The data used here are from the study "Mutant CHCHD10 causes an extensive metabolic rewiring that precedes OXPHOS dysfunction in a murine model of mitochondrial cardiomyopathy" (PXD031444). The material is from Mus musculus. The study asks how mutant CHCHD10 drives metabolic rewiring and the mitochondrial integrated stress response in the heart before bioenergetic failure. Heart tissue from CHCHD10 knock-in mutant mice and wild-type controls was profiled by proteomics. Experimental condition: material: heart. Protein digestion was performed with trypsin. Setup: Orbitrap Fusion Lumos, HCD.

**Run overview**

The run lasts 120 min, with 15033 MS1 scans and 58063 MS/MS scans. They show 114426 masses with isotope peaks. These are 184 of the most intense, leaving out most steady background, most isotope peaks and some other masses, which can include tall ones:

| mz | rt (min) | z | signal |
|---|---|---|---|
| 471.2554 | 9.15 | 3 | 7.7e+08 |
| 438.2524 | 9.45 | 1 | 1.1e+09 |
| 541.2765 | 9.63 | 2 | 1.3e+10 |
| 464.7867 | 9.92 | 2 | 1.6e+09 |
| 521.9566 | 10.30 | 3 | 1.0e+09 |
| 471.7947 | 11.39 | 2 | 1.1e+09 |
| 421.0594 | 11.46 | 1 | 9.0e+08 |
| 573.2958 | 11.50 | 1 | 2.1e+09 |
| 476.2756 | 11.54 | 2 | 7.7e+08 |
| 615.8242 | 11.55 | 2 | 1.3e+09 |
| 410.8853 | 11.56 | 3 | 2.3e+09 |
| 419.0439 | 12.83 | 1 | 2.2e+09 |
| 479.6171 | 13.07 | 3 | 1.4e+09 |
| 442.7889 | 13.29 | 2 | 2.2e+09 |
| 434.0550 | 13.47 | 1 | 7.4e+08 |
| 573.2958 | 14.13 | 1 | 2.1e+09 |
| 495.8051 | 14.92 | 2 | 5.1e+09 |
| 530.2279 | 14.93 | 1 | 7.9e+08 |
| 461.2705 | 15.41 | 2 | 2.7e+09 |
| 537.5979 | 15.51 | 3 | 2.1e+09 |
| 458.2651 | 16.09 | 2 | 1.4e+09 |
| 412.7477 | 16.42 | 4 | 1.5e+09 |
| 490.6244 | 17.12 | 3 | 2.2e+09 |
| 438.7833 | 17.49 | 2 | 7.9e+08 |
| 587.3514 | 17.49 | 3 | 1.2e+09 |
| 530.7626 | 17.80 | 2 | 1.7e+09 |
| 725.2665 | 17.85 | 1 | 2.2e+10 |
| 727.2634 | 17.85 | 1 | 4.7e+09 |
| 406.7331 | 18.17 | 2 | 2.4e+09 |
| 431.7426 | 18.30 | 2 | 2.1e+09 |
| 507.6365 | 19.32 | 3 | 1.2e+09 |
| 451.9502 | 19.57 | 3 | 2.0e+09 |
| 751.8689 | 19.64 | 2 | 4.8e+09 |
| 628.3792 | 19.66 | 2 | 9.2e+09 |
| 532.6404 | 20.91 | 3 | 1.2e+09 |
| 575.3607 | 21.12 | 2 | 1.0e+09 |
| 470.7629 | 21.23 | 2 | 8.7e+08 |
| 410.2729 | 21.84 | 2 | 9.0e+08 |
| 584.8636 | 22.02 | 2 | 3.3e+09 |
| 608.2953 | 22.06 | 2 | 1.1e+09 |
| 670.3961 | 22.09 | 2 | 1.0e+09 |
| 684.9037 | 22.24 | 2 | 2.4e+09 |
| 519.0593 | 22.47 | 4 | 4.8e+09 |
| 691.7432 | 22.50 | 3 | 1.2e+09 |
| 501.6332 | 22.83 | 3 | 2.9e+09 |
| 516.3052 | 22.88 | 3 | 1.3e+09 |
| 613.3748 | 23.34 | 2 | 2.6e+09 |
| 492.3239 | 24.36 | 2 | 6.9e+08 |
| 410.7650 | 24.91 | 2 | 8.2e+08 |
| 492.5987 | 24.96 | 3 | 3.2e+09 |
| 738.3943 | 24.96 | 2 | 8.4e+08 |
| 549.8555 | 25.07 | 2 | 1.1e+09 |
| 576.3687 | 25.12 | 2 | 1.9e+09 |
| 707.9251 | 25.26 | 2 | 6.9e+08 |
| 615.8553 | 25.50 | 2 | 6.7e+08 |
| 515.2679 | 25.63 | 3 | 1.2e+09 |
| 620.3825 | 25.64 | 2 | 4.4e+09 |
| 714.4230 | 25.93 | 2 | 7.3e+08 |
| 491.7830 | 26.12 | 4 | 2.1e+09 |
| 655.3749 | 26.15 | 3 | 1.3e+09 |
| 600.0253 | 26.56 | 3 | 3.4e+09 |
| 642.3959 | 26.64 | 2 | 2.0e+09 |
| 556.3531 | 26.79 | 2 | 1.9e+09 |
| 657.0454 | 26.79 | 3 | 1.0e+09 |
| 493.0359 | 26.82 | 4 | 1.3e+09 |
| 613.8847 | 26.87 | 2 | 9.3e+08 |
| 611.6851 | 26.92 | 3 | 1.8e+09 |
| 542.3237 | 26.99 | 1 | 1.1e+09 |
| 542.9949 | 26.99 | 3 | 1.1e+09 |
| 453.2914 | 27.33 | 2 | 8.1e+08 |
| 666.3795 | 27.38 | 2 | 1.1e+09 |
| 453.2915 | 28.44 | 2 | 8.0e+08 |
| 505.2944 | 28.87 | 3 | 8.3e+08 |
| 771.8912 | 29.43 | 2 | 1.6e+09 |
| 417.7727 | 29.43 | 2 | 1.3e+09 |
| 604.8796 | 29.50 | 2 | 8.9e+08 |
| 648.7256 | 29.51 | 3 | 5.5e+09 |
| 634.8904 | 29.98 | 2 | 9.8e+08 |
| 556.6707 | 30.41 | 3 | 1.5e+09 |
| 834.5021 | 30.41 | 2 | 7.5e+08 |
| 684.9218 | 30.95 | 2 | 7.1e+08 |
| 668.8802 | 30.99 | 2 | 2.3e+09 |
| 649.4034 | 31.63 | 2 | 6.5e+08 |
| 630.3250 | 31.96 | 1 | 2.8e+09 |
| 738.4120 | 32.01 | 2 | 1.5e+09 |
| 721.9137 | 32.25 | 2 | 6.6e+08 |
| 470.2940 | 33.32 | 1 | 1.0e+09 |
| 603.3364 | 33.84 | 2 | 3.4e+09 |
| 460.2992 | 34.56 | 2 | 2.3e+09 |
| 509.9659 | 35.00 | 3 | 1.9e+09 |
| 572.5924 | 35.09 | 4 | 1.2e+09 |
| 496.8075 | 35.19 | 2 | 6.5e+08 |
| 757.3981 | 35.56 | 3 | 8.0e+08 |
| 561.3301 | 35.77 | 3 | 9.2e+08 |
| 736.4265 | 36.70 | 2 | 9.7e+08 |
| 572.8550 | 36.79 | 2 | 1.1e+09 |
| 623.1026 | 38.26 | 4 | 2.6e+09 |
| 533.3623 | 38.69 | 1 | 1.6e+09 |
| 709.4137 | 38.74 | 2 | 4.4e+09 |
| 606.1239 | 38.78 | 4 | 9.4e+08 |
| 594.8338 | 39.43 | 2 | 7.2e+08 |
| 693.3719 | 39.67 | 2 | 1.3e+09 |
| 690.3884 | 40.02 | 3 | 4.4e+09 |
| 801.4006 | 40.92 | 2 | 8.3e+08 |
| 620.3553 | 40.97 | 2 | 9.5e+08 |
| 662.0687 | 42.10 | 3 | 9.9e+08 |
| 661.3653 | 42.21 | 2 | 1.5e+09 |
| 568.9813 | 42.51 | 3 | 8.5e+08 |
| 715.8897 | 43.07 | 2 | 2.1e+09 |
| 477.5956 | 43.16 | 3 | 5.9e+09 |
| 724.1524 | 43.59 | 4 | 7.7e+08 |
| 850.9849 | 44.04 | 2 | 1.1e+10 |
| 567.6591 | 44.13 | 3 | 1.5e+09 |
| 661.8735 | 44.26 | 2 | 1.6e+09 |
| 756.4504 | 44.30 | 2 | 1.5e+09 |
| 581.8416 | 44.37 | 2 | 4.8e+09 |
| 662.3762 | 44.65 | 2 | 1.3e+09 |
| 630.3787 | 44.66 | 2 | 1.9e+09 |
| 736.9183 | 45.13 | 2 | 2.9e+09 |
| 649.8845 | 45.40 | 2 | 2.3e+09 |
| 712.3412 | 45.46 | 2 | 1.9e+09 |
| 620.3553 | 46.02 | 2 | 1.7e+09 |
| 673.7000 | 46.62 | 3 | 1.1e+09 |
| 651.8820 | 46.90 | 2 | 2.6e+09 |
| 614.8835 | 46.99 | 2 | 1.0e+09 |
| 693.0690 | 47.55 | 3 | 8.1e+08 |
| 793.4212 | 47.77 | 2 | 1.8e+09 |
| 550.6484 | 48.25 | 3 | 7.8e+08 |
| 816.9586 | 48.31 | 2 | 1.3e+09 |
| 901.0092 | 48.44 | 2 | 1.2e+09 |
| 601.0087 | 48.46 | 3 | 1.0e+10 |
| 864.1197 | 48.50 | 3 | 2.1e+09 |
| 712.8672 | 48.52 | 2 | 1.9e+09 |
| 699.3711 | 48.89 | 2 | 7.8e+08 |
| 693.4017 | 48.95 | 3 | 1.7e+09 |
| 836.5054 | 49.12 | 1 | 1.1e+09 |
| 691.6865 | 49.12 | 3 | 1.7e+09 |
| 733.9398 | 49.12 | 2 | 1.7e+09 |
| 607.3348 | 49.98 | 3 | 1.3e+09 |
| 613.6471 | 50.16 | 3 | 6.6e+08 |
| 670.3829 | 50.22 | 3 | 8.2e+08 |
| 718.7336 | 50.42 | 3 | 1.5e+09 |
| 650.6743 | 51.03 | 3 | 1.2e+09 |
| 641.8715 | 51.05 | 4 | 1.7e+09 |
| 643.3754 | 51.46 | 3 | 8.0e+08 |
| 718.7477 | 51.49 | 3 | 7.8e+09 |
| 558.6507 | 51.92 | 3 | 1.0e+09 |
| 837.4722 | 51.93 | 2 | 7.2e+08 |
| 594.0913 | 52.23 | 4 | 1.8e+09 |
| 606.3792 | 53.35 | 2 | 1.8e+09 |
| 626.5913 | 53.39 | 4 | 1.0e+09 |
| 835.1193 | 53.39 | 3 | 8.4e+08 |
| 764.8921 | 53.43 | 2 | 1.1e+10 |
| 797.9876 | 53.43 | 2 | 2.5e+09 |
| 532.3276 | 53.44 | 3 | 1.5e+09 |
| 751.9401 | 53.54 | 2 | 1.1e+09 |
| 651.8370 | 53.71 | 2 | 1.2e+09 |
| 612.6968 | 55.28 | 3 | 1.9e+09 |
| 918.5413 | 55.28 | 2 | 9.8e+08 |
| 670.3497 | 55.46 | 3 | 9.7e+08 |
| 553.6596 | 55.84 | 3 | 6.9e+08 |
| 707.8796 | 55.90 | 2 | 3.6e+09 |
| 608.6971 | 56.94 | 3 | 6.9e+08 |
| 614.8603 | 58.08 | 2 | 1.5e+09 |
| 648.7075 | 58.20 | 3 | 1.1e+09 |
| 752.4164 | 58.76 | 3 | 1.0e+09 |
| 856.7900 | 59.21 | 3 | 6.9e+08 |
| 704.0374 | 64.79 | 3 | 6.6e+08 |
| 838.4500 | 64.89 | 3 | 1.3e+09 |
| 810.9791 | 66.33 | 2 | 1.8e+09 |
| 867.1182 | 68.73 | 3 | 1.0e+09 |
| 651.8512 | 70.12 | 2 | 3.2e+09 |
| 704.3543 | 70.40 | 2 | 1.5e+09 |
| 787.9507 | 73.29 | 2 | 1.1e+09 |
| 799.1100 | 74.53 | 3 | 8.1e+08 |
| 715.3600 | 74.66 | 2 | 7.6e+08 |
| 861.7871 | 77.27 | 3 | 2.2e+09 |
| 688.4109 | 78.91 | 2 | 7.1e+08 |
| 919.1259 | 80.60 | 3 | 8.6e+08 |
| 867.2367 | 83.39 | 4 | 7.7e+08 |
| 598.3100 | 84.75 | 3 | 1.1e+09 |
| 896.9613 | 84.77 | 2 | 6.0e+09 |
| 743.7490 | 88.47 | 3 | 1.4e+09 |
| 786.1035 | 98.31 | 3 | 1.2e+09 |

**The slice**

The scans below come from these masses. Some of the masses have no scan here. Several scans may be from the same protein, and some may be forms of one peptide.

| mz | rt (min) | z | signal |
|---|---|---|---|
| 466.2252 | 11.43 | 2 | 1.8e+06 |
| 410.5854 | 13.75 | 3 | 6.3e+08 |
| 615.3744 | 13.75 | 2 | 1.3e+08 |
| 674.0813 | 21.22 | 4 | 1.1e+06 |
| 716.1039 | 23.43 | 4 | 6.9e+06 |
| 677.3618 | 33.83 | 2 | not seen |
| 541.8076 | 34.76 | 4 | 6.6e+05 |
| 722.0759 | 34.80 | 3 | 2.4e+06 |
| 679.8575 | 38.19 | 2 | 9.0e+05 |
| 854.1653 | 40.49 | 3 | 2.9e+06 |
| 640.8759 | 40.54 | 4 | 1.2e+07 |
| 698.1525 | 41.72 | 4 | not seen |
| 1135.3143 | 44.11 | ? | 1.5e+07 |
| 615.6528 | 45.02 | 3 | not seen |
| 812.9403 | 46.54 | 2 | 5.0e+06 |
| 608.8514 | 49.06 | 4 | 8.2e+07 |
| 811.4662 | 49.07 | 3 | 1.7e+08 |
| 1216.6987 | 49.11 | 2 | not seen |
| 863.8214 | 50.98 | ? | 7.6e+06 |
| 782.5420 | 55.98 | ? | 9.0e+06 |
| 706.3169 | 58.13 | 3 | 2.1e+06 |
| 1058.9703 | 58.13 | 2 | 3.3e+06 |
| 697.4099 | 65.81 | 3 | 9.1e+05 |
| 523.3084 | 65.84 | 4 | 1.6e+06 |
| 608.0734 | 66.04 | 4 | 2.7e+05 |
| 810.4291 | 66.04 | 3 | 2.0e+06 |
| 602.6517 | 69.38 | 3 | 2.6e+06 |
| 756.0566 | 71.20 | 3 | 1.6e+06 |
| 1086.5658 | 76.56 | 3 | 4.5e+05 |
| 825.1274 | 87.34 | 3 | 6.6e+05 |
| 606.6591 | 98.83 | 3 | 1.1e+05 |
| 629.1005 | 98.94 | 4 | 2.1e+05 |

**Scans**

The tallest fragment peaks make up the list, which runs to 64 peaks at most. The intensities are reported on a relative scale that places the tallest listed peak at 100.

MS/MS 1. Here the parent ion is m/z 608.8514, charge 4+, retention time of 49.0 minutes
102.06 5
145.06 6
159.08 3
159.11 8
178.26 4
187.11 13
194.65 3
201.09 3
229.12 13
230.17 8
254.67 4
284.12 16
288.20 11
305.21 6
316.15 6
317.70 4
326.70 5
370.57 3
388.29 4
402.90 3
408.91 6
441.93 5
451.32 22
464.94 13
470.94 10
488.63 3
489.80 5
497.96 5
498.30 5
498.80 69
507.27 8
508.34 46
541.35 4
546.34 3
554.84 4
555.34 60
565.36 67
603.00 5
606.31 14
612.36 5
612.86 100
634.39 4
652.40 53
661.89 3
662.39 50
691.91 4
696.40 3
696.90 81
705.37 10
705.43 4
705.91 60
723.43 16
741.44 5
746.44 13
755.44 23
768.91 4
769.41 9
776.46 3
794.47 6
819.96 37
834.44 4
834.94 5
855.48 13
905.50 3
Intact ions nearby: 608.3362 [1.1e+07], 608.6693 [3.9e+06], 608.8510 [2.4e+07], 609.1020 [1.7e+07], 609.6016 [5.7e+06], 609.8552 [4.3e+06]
Proposed sequence: (+304.21)-SDGK(+304.21)IDVSVEAASGGK(+304.21)
Conf.: firm
From: Dihydrolipoyl dehydrogenase, mitochondrial (Dld, O08749)
Ion assignments: 451.32 y1, 508.34 y2, 254.67 y2^2, 565.36 y3, 652.40 y4, 326.70 y4^2, 723.43 y5, 794.47 y6, 507.27 b2, 498.80 b4^2, 555.34 b5^2, 612.86 b6^2, 662.39 b7^2, 705.91 b8^2, 755.44 b9^2, 819.96 b10^2, 855.48 b11^2, 634.39 y4-H2O, 317.70 y4-H2O^2, 705.43 y5-H2O, 776.46 y6-H2O, 905.50 y7-H2O, 489.80 b4-H2O^2, 546.34 b5-H2O^2, 696.90 b8-H2O^2, 746.44 b9-H2O^2, 145.06 int SG, 159.08 int AS, 159.11 int VS-CO, 187.11 int VS, 201.09 int EA, 229.12 int ID, 316.15 int SVE, 102.06 immonium E, 305.21 cleaved tag

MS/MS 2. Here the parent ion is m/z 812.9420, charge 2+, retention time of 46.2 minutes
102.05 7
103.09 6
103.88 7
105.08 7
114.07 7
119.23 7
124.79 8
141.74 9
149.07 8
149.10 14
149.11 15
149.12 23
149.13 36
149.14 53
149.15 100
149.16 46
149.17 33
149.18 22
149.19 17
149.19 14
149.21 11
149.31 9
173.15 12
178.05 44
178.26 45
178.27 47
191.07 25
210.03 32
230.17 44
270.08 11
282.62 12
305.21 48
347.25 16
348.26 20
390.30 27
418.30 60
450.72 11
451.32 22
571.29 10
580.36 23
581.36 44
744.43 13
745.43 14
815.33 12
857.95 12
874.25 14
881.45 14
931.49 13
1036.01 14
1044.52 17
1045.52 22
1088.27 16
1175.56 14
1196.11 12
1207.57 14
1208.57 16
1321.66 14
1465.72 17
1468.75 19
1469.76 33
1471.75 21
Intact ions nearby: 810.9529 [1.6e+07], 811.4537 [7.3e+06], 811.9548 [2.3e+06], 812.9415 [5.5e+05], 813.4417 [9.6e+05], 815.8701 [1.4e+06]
Proposed sequence: (+304.21)-LYYGEDEK(+304.21)
Conf.: firm
From: Complement component C8 alpha chain (C8a, Q8K182)
Ion assignments: 451.32 y1, 580.36 y2, 881.45 y5, 1044.52 y6, 1207.57 y7, 418.30 b1, 581.36 b2, 744.43 b3, 1045.52 b6, 390.30 a1, 305.21 cleaved tag, 1208.57 y7 M+1

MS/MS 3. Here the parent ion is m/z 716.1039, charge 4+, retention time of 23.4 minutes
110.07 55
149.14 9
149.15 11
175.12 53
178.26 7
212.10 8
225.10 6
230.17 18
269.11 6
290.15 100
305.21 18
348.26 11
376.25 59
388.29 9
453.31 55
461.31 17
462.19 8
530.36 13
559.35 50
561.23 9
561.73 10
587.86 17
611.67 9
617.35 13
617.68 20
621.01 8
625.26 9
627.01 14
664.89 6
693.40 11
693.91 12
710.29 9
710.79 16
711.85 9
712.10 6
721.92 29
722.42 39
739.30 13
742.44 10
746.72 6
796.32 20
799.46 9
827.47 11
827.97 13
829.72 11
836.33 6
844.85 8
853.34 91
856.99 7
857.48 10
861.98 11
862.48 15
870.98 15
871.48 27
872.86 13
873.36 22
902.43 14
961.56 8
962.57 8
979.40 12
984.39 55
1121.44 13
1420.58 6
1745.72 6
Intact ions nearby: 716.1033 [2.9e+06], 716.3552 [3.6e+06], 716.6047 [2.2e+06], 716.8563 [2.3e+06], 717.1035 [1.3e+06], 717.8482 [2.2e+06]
Proposed sequence: (+304.21)-APK(+304.21)PDGPGGGPGGSHMGGNYGDDR
Conf.: firm
From: RNA-binding protein FUS (Fus, P56959)
Ion assignments: 175.12 y1, 290.15 y2, 462.19 y4, 625.26 y5, 739.30 y6, 796.32 y7, 853.34 y8, 984.39 y9, 1121.44 y10, 561.23 y10^2, 710.29 y14^2, 872.86 y19^2, 376.25 b1, 453.31 b3^2, 559.35 b5^2, 587.86 b6^2, 664.89 b8^2, 693.40 b9^2, 721.92 b10^2, 827.47 b13^2, 870.98 b14^2, 861.98 b14-H2O^2, 348.26 a1, 711.85 parent-NH3^4, 212.10 int GPG, 225.10 int SH, 269.11 int HM, 530.36 int PK(+304.21), 742.44 int PK(+304.21)PD, 799.46 int PK(+304.21)PDG, 110.07 immonium H, 305.21 cleaved tag, 561.73 y10^2 M+1, 693.91 b9^2 M+1, 712.10 parent-NH3^4 M+1, 722.42 b10^2 M+1, 827.97 b13^2 M+1, 862.48 b14-H2O^2 M+1, 871.48 b14^2 M+1, 873.36 y19^2 M+1

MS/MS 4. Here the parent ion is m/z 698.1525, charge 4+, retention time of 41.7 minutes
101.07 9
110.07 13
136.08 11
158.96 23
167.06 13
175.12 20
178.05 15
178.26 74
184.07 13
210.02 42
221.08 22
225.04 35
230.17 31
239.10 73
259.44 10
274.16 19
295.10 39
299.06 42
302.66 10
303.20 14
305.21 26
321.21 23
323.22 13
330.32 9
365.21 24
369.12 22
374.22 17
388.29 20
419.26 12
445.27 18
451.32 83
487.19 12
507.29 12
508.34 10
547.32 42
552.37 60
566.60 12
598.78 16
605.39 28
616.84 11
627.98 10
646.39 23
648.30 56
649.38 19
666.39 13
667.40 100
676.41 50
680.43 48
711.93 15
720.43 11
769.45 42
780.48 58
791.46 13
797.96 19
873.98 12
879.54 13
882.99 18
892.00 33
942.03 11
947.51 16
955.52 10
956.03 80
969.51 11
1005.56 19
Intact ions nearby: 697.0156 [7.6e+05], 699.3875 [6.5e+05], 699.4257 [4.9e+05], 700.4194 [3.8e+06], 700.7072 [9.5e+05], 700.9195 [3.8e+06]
Proposed sequence: (+304.21)-NQVTATK(+304.21)ADGSTQVIDTK(+304.21)
Conf.: firm
From: Dihydrolipoyl dehydrogenase, mitochondrial (Dld, O08749)
Ion assignments: 451.32 y1, 552.37 y2, 667.40 y3, 780.48 y4, 879.54 y5, 419.26 b1, 547.32 b2, 646.39 b3, 676.41 b7^2, 711.93 b8^2, 769.45 b9^2, 797.96 b10^2, 892.00 b12^2, 956.03 b13^2, 1005.56 b14^2, 649.38 y3-H2O, 882.99 b12-H2O^2, 947.51 b13-NH3^2, 605.39 int ATK(+304.21), 101.07 immonium Q, 305.21 cleaved tag

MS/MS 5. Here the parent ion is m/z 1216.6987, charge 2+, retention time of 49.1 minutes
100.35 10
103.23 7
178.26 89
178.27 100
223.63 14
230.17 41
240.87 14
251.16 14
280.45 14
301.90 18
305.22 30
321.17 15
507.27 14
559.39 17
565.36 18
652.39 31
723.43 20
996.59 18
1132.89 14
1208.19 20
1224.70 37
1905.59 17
Same neutral mass as scan 1, in a different charge state and at about the same time. Shared peaks include scan 1's b2, y3, y4 and y5.
Proposed sequence: (+304.21)-SDGK(+304.21)IDVSVEAASGGK(+304.21)
Conf.: good
From: Dihydrolipoyl dehydrogenase, mitochondrial (Dld, O08749)
Ion assignments: 565.36 y3, 652.39 y4, 723.43 y5, 507.27 b2, 996.59 b4, 1224.70 b6, 1208.19 parent-NH3^2, 305.22 cleaved tag

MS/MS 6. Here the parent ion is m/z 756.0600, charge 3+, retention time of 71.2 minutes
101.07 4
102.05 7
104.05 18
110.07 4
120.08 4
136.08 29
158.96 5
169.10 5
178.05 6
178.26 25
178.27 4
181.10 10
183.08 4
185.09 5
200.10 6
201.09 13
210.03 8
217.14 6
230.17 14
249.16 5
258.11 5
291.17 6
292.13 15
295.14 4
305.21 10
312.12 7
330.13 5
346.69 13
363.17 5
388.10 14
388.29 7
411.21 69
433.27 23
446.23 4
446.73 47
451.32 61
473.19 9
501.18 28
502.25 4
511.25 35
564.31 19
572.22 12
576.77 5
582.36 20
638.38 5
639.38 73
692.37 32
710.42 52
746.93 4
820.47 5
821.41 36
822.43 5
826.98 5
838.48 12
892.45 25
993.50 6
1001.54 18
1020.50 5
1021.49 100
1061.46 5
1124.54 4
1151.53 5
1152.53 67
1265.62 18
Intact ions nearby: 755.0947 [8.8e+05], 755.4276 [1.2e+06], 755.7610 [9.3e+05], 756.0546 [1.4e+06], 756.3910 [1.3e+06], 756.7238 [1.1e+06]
Proposed sequence: (+304.21)-QMQEAEMIYQAGMK(+304.21)
Conf.: firm
From: Protein sel-1 homolog 1 (Sel1l, Q9Z2G6)
Ion assignments: 451.32 y1, 582.36 y2, 639.38 y3, 710.42 y4, 838.48 y5, 1001.54 y6, 433.27 b1, 564.31 b2, 692.37 b3, 821.41 b4, 892.45 b5, 1021.49 b6, 1152.53 b7, 1265.62 b8, 993.50 a6, 1124.54 a7, 183.08 int EA-H2O, 200.10 int QA, 201.09 int EA, 258.11 int QE, 292.13 int YQ, 312.12 int EAE-H2O, 330.13 int EAE, 363.17 int YQA, 101.07 immonium Q, 102.05 immonium E, 104.05 immonium M, 136.08 immonium Y, 305.21 cleaved tag

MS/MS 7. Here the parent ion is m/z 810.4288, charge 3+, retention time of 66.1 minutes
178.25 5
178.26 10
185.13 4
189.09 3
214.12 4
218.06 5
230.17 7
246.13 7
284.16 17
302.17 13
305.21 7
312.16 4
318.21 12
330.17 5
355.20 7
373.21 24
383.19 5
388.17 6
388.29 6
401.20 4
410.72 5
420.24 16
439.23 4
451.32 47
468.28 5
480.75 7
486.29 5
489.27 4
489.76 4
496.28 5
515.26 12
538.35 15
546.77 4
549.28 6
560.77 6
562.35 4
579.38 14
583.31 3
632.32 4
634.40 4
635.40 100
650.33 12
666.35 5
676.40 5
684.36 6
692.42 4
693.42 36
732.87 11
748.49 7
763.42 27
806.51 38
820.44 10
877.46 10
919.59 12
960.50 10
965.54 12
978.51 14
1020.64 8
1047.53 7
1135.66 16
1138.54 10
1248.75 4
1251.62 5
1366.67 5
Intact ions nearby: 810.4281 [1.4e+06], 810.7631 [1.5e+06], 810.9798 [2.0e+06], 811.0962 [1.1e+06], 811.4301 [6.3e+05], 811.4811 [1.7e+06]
Proposed sequence: (+304.21)-N(+0.98)ETLGGTC(+57.02)LNVGC(+57.02)IPSK(+304.21)
Conf.: firm
From: Dihydrolipoyl dehydrogenase, mitochondrial (Dld, O08749)
Ion assignments: 451.32 y1, 538.35 y2, 635.40 y3, 318.21 y3^2, 748.49 y4, 965.54 y6, 420.24 b1, 549.28 b2, 650.33 b3, 763.42 b4, 820.44 b5, 877.46 b6, 978.51 b7, 1138.54 b8, 1251.62 b9, 632.32 b3-H2O, 960.50 b7-H2O, 214.12 int NV, 218.06 int GC(+57.02), 388.17 int C(+57.02)LN, 401.20 int ETLG, 305.21 cleaved tag

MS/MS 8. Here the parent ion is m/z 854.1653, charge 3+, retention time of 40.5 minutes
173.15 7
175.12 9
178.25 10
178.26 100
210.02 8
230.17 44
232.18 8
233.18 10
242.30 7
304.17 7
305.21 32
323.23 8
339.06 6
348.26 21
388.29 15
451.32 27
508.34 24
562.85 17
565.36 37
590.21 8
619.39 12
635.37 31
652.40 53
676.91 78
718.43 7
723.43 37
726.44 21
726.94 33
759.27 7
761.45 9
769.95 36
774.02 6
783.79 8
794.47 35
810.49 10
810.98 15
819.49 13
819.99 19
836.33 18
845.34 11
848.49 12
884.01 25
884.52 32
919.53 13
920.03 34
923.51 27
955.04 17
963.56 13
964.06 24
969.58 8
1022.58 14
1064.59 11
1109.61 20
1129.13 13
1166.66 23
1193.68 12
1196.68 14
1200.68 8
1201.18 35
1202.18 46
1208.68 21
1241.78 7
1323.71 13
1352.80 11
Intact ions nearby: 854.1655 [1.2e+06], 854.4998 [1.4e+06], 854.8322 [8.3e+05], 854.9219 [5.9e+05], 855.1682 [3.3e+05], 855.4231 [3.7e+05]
Compared with scan 5, this peptide measures about 128.09 Da heavier. The peaks in common include that scan's y3, y4 and y5. Shifted by that mass: that scan's b2 to 635.37 (b3 here), b6 to 1352.80 (b7 here).
Proposed sequence: K(+304.21)SDGK(+304.21)IDVSVEAASGGK(+304.21)
Conf.: fair
Alternative assignments: (+304.21)-KSDGK(+304.21)IDVSVEAASGGK(+304.21) (speculative)
Too few site-determining ions to place the modification firmly.
From: Dihydrolipoyl dehydrogenase, mitochondrial (Dld, O08749)
Ion assignments (best match): 451.32 y1, 508.34 y2, 565.36 y3, 652.40 y4, 723.43 y5, 794.47 y6, 923.51 y7, 1022.58 y8, 1109.61 y9, 1208.68 y10, 1323.71 y11, 963.56 y14^2, 1064.59 y16^2, 635.37 b3, 562.85 b5^2, 619.39 b6^2, 1352.80 b7, 676.91 b7^2, 726.44 b8^2, 769.95 b9^2, 819.49 b10^2, 884.01 b11^2, 919.53 b12^2, 955.04 b13^2, 761.45 b9-NH3^2, 810.49 b10-H2O^2, 810.98 b10-NH3^2, 848.49 parent-NH3^3, 305.21 cleaved tag, 726.94 b8^2 M+1, 819.99 b10^2 M+1, 884.52 b11^2 M+1, 964.06 y14^2 M+1

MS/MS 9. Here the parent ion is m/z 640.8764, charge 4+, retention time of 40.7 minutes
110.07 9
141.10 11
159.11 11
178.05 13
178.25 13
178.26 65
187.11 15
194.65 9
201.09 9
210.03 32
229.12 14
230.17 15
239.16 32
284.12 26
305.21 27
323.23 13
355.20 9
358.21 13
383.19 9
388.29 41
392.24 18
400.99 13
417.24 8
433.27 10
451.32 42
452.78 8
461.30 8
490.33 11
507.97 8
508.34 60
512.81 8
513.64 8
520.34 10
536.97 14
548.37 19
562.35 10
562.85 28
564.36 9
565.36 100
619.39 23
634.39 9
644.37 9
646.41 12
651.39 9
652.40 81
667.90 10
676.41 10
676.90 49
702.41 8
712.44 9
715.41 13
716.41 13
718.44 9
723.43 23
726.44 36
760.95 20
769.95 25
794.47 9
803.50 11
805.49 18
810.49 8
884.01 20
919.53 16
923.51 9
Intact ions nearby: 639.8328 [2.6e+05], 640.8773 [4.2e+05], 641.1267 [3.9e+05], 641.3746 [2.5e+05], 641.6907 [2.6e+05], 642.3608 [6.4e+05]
Relative to scan 5, the neutral mass is about 128.09 Da heavier. Recurring here: scan 5's y3, y4 and y5.
Proposed sequence: (+304.21)-KSDGK(+304.21)IDVSVEAASGGK(+304.21)
Conf.: tentative
Alternative assignments: K(+304.21)SDGK(+304.21)IDVSVEAASGGK(+304.21) (tentative)
Too few site-determining ions to place the modification firmly.
From: Dihydrolipoyl dehydrogenase, mitochondrial (Dld, O08749)
Ion assignments (best match): 451.32 y1, 508.34 y2, 565.36 y3, 652.40 y4, 723.43 y5, 794.47 y6, 923.51 y7, 520.34 b2, 562.85 b5^2, 619.39 b6^2, 676.90 b7^2, 726.44 b8^2, 769.95 b9^2, 513.64 b9^3, 884.01 b11^2, 919.53 b12^2, 490.33 y2-H2O, 634.39 y4-H2O, 667.90 b7-H2O^2, 760.95 b9-H2O^2, 810.49 b10-H2O^2, 159.11 int VS-CO, 187.11 int VS, 201.09 int EA, 229.12 int ID, 718.44 int DGK(+304.21)I, 305.21 cleaved tag

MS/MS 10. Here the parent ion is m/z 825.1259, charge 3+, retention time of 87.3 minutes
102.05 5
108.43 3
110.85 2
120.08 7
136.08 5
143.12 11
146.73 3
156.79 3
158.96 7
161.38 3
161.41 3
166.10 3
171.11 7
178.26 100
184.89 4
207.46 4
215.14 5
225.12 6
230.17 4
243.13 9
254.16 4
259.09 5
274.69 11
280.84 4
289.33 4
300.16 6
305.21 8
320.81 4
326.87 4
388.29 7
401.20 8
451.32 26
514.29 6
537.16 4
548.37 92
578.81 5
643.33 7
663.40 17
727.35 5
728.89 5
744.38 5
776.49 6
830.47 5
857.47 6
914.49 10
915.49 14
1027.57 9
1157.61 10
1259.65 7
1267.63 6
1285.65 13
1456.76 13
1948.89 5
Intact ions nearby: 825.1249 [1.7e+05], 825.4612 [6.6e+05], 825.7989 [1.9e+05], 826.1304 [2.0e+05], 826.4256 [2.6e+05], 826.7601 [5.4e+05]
Proposed sequence: RPFTQNLGLEELGIELDPK(+304.21)
Conf.: firm
From: Dihydrolipoyl dehydrogenase, mitochondrial (Dld, O08749)
Ion assignments: 451.32 y1, 548.37 y2, 274.69 y2^2, 663.40 y3, 776.49 y4, 254.16 b2, 744.38 b6, 857.47 b7, 914.49 b8, 1027.57 b9, 514.29 b9^2, 578.81 b10^2, 1285.65 b11, 643.33 b11^2, 727.35 b6-NH3, 1267.63 b11-H2O, 143.12 int LG-CO, 171.11 int LG, 215.14 int LE-CO, 225.12 int LE-H2O, 243.13 int LE, 259.09 int EE, 300.16 int GLE, 102.05 immonium E, 120.08 immonium F, 305.21 cleaved tag

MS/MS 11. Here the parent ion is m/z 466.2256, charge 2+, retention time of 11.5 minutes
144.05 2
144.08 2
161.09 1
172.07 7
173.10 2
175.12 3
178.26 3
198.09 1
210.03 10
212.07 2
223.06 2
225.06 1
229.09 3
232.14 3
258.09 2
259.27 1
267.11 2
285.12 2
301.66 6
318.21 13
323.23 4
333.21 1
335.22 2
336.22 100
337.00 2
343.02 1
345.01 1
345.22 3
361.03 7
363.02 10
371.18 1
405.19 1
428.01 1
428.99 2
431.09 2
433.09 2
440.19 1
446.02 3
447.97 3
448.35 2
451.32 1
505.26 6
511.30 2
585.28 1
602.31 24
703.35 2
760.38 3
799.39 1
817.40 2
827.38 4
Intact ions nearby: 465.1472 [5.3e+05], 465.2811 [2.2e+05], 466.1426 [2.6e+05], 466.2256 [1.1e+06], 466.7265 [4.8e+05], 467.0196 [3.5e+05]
Proposed sequence: NGGTPC(+57.02)LGR
Conf.: firm
From: Complement component C8 alpha chain (C8a, Q8K182)
Ion assignments: 175.12 y1, 232.14 y2, 345.22 y3, 505.26 y4, 602.31 y5, 301.66 y5^2, 703.35 y6, 760.38 y7, 817.40 y8, 172.07 b2, 229.09 b3, 585.28 y5-NH3, 799.39 y8-H2O, 212.07 b3-NH3, 144.08 a2, 371.18 int PC(+57.02)L

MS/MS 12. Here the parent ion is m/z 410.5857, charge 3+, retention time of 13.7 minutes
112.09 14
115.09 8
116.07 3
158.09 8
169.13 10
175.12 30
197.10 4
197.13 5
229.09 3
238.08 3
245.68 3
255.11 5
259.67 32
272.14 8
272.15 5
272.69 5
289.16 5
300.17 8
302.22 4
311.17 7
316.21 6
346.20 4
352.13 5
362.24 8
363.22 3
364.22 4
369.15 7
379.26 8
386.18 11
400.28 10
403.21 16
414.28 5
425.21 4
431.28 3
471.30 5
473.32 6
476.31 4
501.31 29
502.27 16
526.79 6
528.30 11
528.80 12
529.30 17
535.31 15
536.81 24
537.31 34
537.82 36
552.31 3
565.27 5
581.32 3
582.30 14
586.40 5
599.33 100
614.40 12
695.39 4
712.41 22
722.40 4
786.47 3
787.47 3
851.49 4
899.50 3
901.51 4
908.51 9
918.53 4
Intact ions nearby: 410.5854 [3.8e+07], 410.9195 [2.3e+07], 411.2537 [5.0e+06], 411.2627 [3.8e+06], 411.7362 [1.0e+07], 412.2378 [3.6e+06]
Proposed sequence: (+304.21)-GRIPVNNR
Conf.: firm
From: Dihydrolipoyl dehydrogenase, mitochondrial (Dld, O08749)
Ion assignments: 175.12 y1, 289.16 y2, 403.21 y3, 502.27 y4, 599.33 y5, 300.17 y5^2, 712.41 y6, 362.24 b1, 259.67 b2^2, 316.21 b3^2, 414.28 b5^2, 471.30 b6^2, 158.09 y1-NH3, 272.14 y2-NH3, 386.18 y3-NH3, 582.30 y5-NH3, 695.39 y6-NH3, 851.49 y7-NH3, 501.31 b2-NH3, 614.40 b3-NH3, 169.13 int PV-CO, 197.13 int PV, 229.09 int NN, 311.17 int PVN, 425.21 int PVNN, 112.09 immonium R-NH3

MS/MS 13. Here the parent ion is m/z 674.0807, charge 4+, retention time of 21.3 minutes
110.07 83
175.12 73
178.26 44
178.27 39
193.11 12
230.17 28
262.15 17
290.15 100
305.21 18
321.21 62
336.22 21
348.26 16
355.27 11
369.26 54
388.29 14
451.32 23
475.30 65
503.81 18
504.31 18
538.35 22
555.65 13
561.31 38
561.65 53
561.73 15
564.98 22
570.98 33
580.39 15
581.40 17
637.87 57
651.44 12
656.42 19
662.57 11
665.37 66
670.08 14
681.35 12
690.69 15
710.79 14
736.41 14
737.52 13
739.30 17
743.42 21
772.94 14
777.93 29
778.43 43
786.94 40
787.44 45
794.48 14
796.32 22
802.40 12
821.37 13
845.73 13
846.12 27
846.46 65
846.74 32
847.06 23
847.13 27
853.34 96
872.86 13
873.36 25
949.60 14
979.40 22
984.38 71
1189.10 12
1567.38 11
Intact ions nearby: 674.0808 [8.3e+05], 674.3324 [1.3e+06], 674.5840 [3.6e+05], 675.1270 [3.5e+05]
Compared with scan 3, the neutral mass is about 168.09 Da lighter. Recurring here: that scan's y1, y2, y6, y7, y8, y9 and y19^2. Shifted by that mass, divided by the ion's charge: that scan's b3^2 to 369.26 (b1^2 here), b5^2 to 475.30 (b3^2 here), b6^2 to 503.81 (b4^2 here), b10^2 to 637.87 (b8^2 here), b13^2 to 743.42 (b11^2 here).
Proposed sequence: (+304.21)-K(+304.21)PDGPGGGPGGSHMGGNYGDDR
Conf.: firm
From: RNA-binding protein FUS (Fus, P56959)
Ion assignments: 175.12 y1, 290.15 y2, 739.30 y6, 796.32 y7, 853.34 y8, 984.38 y9, 872.86 y19^2, 737.52 b1, 369.26 b1^2, 949.60 b3, 475.30 b3^2, 503.81 b4^2, 637.87 b8^2, 743.42 b11^2, 786.94 b12^2, 777.93 b12-H2O^2, 778.43 b12-NH3^2, 846.46 b13-H2O^2, 110.07 immonium H, 305.21 cleaved tag, 504.31 b4^2 M+1, 787.44 b12^2 M+1, 873.36 y19^2 M+1

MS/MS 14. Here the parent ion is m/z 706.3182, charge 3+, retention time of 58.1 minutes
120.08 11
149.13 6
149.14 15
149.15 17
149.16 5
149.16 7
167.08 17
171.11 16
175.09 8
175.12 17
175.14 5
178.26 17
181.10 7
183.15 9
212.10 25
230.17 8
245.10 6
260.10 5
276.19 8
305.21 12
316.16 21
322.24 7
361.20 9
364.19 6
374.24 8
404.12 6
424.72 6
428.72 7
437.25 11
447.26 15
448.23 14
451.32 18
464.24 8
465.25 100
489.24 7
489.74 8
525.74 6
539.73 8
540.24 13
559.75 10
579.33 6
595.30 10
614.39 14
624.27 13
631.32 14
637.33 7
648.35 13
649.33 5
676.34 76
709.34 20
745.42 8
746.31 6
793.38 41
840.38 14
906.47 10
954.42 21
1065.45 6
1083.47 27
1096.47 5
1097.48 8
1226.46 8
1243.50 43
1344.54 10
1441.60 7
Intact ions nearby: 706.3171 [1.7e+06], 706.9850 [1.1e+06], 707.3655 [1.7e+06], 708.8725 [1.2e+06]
Proposed sequence: (+304.21)-C(+57.02)PNPTC(+57.02)ENMNFSWR
Conf.: firm
From: RNA-binding protein FUS (Fus, P56959)
Ion assignments: 175.12 y1, 361.20 y2, 448.23 y3, 595.30 y4, 709.34 y5, 840.38 y6, 954.42 y7, 1083.47 y8, 1243.50 y9, 1344.54 y10, 1441.60 y11, 465.25 b1, 676.34 b3, 1065.45 y8-H2O, 1226.46 y9-NH3, 437.25 a1, 648.35 a3, 212.10 int PN, 404.12 int C(+57.02)EN, 120.08 immonium F, 305.21 cleaved tag

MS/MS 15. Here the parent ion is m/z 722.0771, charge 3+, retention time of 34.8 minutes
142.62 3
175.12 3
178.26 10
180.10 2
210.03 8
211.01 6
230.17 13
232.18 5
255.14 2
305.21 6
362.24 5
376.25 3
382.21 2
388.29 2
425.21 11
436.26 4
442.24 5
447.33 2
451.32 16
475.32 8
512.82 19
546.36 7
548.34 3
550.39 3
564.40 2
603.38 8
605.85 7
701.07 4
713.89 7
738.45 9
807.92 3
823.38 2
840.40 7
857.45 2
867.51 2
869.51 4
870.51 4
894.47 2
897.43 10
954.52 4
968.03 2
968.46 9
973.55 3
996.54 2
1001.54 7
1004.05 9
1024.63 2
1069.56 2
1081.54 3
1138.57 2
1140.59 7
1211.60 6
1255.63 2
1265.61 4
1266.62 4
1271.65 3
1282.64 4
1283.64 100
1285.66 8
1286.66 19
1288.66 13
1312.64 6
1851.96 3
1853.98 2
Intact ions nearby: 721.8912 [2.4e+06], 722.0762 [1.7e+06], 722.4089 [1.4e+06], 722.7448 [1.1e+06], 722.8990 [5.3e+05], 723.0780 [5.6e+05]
Proposed sequence: (+304.21)-AK(+304.21)TN(+0.98)ADTDGMVK(+304.21)
Conf.: firm
From: Dihydrolipoyl dehydrogenase, mitochondrial (Dld, O08749)
Ion assignments: 451.32 y1, 550.39 y2, 738.45 y4, 954.52 y6, 1069.56 y7, 1140.59 y8, 1255.63 y9, 376.25 b1, 1024.63 b4, 512.82 b4^2, 548.34 b5^2, 605.85 b6^2, 713.89 b8^2, 807.92 b10^2, 857.45 b11^2, 305.21 cleaved tag

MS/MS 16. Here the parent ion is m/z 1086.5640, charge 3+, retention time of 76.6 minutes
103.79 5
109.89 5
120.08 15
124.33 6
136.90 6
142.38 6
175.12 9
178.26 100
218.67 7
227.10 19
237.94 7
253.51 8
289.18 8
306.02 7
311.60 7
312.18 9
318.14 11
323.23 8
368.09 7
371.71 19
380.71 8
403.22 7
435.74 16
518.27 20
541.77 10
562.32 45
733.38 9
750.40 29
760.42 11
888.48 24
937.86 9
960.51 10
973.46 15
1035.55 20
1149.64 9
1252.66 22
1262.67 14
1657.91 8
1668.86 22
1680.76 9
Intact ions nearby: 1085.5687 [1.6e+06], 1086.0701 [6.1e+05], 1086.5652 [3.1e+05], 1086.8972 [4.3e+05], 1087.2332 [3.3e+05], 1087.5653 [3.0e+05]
Proposed sequence: (+304.21)-QQ(+0.98)PTQFINPETPGYVGFANLPNQVHR
Conf.: tentative
Alternative assignments: (+304.21)-Q(+0.98)QPTQFINPETPGYVGFANLPNQVHR (speculative)
Too few site-determining ions to place the modification firmly.
From: Septin-2 (Septin2, P42208)
Ion assignments (best match): 175.12 y1, 312.18 y2, 750.40 y6, 1252.66 y11, 1668.86 y15, 562.32 b2, 760.42 b4, 888.48 b5, 1035.55 b6, 1262.67 b8, 733.38 y6-NH3, 227.10 int Q(+0.98)P, 318.14 int PGY, 120.08 immonium F

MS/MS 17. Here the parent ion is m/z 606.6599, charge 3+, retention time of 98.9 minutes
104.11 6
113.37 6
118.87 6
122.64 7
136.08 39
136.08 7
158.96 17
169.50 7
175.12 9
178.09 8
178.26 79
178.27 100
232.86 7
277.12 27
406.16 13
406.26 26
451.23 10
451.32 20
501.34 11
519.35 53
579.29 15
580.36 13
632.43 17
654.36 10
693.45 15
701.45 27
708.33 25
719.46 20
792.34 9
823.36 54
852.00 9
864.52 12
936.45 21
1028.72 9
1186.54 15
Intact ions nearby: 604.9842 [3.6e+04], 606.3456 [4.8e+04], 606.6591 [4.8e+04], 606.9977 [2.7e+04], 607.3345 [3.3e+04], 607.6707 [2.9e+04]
Proposed sequence: (+304.21)-TIISYIDEQFER
Conf.: firm
From: Septin-2 (Septin2, P42208)
Ion assignments: 175.12 y1, 451.23 y3, 579.29 y4, 708.33 y5, 823.36 y6, 936.45 y7, 1186.54 y9, 406.26 b1, 519.35 b2, 632.43 b3, 719.46 b4, 501.34 b2-H2O, 701.45 b4-H2O, 864.52 b5-H2O, 277.12 int FE, 136.08 immonium Y

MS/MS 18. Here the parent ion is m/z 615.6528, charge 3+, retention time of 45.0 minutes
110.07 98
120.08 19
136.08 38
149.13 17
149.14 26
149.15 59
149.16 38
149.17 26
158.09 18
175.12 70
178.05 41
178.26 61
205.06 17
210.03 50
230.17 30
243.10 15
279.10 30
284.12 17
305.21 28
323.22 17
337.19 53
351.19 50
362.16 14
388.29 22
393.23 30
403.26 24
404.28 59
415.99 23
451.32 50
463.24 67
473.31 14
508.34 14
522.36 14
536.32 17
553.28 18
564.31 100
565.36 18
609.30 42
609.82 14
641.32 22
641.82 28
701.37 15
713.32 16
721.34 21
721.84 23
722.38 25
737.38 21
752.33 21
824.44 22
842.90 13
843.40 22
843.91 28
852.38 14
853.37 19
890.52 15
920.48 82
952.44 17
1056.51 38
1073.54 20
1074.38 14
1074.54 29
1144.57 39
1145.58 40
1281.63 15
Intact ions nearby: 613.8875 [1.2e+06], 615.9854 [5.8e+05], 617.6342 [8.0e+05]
Proposed sequence: (+304.21)-VC(+57.02)HAH(+15.99)PTLSEAFR
Conf.: good
From: Dihydrolipoyl dehydrogenase, mitochondrial (Dld, O08749)
Ion assignments: 175.12 y1, 393.23 y3, 609.30 y5, 722.38 y6, 920.48 y8, 1073.54 y9, 1144.57 y10, 1281.63 y11, 641.32 y11^2, 721.34 y12^2, 404.28 b1, 564.31 b2, 701.37 b3, 351.19 b3^2, 463.24 b5^2, 158.09 y1-NH3, 1056.51 y9-NH3, 553.28 b7-H2O^2, 609.82 b8-H2O^2, 536.32 a2, 362.16 int HAH(+15.99), 110.07 immonium H, 120.08 immonium F, 305.21 cleaved tag, 641.82 y11^2 M+1, 721.84 y12^2 M+1, 1145.58 y10 M+1

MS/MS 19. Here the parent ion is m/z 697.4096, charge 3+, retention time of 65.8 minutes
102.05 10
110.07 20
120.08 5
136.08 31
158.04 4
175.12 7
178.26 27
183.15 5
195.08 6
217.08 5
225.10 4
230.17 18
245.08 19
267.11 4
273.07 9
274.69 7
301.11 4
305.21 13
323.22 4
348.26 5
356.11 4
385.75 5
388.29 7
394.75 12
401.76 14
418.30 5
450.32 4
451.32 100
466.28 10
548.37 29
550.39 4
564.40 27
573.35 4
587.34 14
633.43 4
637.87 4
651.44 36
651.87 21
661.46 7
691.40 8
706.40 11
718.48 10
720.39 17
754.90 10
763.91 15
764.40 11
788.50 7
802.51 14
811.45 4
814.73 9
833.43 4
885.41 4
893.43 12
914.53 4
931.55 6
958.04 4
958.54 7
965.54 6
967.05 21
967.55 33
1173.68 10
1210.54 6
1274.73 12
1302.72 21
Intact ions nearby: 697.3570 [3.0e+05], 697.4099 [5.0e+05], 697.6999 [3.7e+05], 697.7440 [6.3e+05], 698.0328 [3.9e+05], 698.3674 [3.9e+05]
Proposed sequence: (+304.21)-RILDEIEEHSIK(+304.21)
Conf.: firm
From: Septin-2 (Septin2, P42208)
Ion assignments: 451.32 y1, 564.40 y2, 651.44 y3, 788.50 y4, 394.75 y4^2, 802.51 b4, 401.76 b4^2, 931.55 b5, 466.28 b5^2, 1173.68 b7, 587.34 b7^2, 1302.72 b8, 651.87 b8^2, 720.39 b9^2, 763.91 b10^2, 633.43 y3-H2O, 385.75 y4-H2O^2, 914.53 b5-NH3, 754.90 b10-H2O^2, 811.45 b11-H2O^2, 1274.73 a8, 691.40 parent-H2O^3, 217.08 int DE-CO, 225.10 int HS, 245.08 int DE, 267.11 int EH, 102.05 immonium E, 110.07 immonium H, 305.21 cleaved tag

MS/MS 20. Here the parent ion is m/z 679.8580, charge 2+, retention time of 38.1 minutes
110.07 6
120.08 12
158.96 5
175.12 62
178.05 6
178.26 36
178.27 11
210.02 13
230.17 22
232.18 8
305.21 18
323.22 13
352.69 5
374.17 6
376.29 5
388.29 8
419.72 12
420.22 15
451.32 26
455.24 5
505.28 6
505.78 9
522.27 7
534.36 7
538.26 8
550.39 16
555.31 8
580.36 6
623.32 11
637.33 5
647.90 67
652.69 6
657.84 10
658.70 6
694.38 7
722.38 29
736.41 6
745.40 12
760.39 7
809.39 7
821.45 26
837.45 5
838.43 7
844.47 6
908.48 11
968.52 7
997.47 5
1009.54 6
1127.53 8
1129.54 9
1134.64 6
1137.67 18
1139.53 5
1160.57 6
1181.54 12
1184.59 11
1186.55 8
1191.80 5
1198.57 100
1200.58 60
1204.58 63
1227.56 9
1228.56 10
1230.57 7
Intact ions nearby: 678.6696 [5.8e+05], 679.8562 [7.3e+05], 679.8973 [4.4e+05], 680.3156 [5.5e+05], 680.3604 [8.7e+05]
Proposed sequence: (+304.21)-GC(+57.02)TVVFTDR
Conf.: firm
From: T-cell activation inhibitor, mitochondrial (TCAIM, Q66JZ4)
Ion assignments: 175.12 y1, 538.26 y4, 637.33 y5, 736.41 y6, 837.45 y7, 997.47 y8, 522.27 b2, 623.32 b3, 722.38 b4, 821.45 b5, 968.52 b6, 1184.59 b8, 374.17 y3-NH3, 694.38 a4, 120.08 immonium F, 305.21 cleaved tag

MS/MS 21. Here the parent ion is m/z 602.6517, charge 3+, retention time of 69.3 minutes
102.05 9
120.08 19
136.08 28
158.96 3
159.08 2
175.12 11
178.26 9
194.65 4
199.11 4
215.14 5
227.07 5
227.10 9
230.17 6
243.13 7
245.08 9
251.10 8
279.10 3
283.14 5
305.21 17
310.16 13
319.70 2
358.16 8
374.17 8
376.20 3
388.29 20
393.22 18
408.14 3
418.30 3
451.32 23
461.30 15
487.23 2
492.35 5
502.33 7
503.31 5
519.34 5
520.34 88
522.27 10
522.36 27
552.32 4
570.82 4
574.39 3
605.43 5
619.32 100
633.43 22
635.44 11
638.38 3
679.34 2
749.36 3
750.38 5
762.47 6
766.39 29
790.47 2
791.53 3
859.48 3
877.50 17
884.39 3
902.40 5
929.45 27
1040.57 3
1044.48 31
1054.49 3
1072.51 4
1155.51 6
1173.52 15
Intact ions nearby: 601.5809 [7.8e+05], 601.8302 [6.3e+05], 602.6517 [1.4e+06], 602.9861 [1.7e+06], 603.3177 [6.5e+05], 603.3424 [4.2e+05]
Proposed sequence: SK(+304.21)IEDYFPEFAR
Conf.: firm
From: Guanine nucleotide-binding protein G(s) subunit alpha isoforms XLas (Gnas, Q6R0H7)
Ion assignments: 175.12 y1, 393.22 y3, 522.27 y4, 619.32 y5, 310.16 y5^2, 766.39 y6, 929.45 y7, 1044.48 y8, 1173.52 y9, 520.34 b2, 633.43 b3, 762.47 b4, 877.50 b5, 376.20 y3-NH3, 749.36 y6-NH3, 1155.51 y9-H2O, 502.33 b2-H2O, 503.31 b2-NH3, 859.48 b5-H2O, 492.35 a2, 605.43 a3, 199.11 int PE-CO, 215.14 int IE-CO, 227.07 int ED-H2O, 227.10 int PE, 243.13 int IE, 245.08 int ED, 251.10 int DY-CO, 279.10 int DY, 358.16 int IED, 374.17 int FPE, 408.14 int EDY, 790.47 int K(+304.21)IED, 102.05 immonium E, 120.08 immonium F, 136.08 immonium Y, 305.21 cleaved tag

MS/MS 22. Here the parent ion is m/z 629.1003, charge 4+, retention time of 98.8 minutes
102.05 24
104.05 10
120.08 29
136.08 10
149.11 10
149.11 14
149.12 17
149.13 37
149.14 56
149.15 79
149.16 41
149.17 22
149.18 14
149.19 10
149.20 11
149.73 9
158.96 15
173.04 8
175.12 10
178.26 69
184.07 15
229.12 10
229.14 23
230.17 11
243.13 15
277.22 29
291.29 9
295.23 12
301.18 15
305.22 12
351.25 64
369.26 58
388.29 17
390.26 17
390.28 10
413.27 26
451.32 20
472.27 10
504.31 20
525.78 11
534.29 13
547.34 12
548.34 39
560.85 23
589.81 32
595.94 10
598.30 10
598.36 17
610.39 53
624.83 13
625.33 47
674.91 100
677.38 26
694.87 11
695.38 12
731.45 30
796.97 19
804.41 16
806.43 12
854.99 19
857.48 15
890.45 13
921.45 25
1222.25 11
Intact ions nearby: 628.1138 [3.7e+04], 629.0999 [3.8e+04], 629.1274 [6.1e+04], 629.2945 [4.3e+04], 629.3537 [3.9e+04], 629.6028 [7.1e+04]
Proposed sequence: DK(+304.21)EEDMLEVLLDATK(+304.21)R
Conf.: firm
From: Tenascin-R (Tnr, Q8BYI9)
Ion assignments: 175.12 y1, 390.26 y4^2, 504.31 y6^2, 560.85 y7^2, 610.39 y8^2, 674.91 y9^2, 731.45 y10^2, 796.97 y11^2, 548.34 b2, 677.38 b3, 806.43 b4, 921.45 b5, 102.05 immonium E, 104.05 immonium M, 305.22 cleaved tag

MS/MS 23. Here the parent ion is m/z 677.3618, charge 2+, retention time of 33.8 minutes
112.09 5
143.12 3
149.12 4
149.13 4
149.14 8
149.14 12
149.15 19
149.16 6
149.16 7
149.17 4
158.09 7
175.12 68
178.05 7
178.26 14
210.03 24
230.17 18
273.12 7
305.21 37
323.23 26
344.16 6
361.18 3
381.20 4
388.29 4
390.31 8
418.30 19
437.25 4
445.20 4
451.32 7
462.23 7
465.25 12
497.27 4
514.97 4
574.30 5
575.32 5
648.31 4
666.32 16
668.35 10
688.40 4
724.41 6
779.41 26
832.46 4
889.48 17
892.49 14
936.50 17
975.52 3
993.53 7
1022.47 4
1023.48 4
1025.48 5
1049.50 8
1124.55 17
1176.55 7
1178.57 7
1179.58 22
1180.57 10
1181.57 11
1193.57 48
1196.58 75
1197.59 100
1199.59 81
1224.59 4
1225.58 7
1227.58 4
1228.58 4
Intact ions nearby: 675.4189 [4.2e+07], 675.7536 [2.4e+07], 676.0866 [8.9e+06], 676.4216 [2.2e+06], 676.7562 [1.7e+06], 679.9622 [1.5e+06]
Proposed sequence: (+304.21)-C(+57.02)GGSLLTADR
Conf.: firm
From: Osteopetrosis-associated transmembrane protein 1 (Ostm1, Q8BGT0)
Ion assignments: 175.12 y1, 361.18 y3, 462.23 y4, 575.32 y5, 688.40 y6, 832.46 y8, 889.48 y9, 465.25 b1, 666.32 b4, 779.41 b5, 892.49 b6, 993.53 b7, 158.09 y1-NH3, 273.12 y2-NH3, 344.16 y3-NH3, 445.20 y4-NH3, 648.31 b4-H2O, 975.52 b7-H2O, 437.25 a1, 668.35 parent-H2O^2, 112.09 immonium R-NH3, 305.21 cleaved tag

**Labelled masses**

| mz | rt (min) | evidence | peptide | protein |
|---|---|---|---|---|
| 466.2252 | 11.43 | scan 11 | NGGTPC(+57.02)LGR | C8a |
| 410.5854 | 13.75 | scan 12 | (+304.21)-GRIPVNNR | Dld |
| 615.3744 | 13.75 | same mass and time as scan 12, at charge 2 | (+304.21)-GRIPVNNR | Dld |
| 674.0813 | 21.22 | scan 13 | (+304.21)-K(+304.21)PDGPGGGPGGSHMGGNYGDDR | Fus |
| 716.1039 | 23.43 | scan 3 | (+304.21)-APK(+304.21)PDGPGGGPGGSHMGGNYGDDR | Fus |
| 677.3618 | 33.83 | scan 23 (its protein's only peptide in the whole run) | (+304.21)-C(+57.02)GGSLLTADR | Ostm1 (rests on one peptide) |
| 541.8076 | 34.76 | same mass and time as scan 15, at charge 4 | (+304.21)-AK(+304.21)TN(+0.98)ADTDGMVK(+304.21) | Dld |
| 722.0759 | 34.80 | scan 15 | (+304.21)-AK(+304.21)TN(+0.98)ADTDGMVK(+304.21) | Dld |
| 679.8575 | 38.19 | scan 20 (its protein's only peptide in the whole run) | (+304.21)-GC(+57.02)TVVFTDR | TCAIM (rests on one peptide) |
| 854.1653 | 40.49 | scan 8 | K(+304.21)SDGK(+304.21)IDVSVEAASGGK(+304.21) (site uncertain) | Dld |
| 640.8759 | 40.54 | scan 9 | (+304.21)-KSDGK(+304.21)IDVSVEAASGGK(+304.21) (site uncertain) | Dld |
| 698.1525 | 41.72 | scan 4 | (+304.21)-NQVTATK(+304.21)ADGSTQVIDTK(+304.21) | Dld |
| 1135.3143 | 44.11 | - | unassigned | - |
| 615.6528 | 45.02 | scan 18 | (+304.21)-VC(+57.02)HAH(+15.99)PTLSEAFR | Dld |
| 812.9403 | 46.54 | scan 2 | (+304.21)-LYYGEDEK(+304.21) | C8a |
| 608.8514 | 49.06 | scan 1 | (+304.21)-SDGK(+304.21)IDVSVEAASGGK(+304.21) | Dld |
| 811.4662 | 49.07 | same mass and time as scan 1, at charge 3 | (+304.21)-SDGK(+304.21)IDVSVEAASGGK(+304.21) | Dld |
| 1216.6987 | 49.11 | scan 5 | (+304.21)-SDGK(+304.21)IDVSVEAASGGK(+304.21) | Dld |
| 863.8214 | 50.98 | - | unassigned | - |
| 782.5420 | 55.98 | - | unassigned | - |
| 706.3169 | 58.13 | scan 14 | (+304.21)-C(+57.02)PNPTC(+57.02)ENMNFSWR | Fus |
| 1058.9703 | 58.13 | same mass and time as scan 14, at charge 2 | (+304.21)-C(+57.02)PNPTC(+57.02)ENMNFSWR | Fus |
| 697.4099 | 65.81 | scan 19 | (+304.21)-RILDEIEEHSIK(+304.21) | Septin2 |
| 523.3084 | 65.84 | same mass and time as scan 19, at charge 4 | (+304.21)-RILDEIEEHSIK(+304.21) | Septin2 |
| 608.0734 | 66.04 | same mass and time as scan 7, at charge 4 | (+304.21)-N(+0.98)ETLGGTC(+57.02)LNVGC(+57.02)IPSK(+304.21) | Dld |
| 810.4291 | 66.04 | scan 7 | (+304.21)-N(+0.98)ETLGGTC(+57.02)LNVGC(+57.02)IPSK(+304.21) | Dld |
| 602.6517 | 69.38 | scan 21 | SK(+304.21)IEDYFPEFAR | Gnas |
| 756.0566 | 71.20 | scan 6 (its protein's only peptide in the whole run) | (+304.21)-QMQEAEMIYQAGMK(+304.21) | Sel1l (rests on one peptide) |
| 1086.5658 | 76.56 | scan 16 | (+304.21)-QQ(+0.98)PTQFINPETPGYVGFANLPNQVHR (site uncertain) | Septin2 |
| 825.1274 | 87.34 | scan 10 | RPFTQNLGLEELGIELDPK(+304.21) | Dld |
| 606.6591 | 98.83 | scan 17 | (+304.21)-TIISYIDEQFER | Septin2 |
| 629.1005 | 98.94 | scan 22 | DK(+304.21)EEDMLEVLLDATK(+304.21)R | Tnr |

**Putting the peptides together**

- Scans 1, 4, 5, 7, 8, 9, 10, 12, 15 and 18: 8 peptides of Dihydrolipoyl dehydrogenase, mitochondrial (Dld, O08749). These scans cover residues 73-89, 160-177, 284-300, 316-342, 429-440 and 483-495 of its 509 residues.
- Scans 2 and 11: 2 peptides of Complement component C8 alpha chain (C8a, Q8K182). These scans cover residues 197-204 and 572-580 of its 587 residues.
- Scans 3, 13 and 14: 3 peptides of RNA-binding protein FUS (Fus, P56959). These scans cover residues 421-434 and 442-465 of its 518 residues.
- Scans 16, 17 and 19: 3 peptides of Septin-2 (Septin2, P42208). These scans cover residues 4-29, 117-128 and 198-209 of its 361 residues.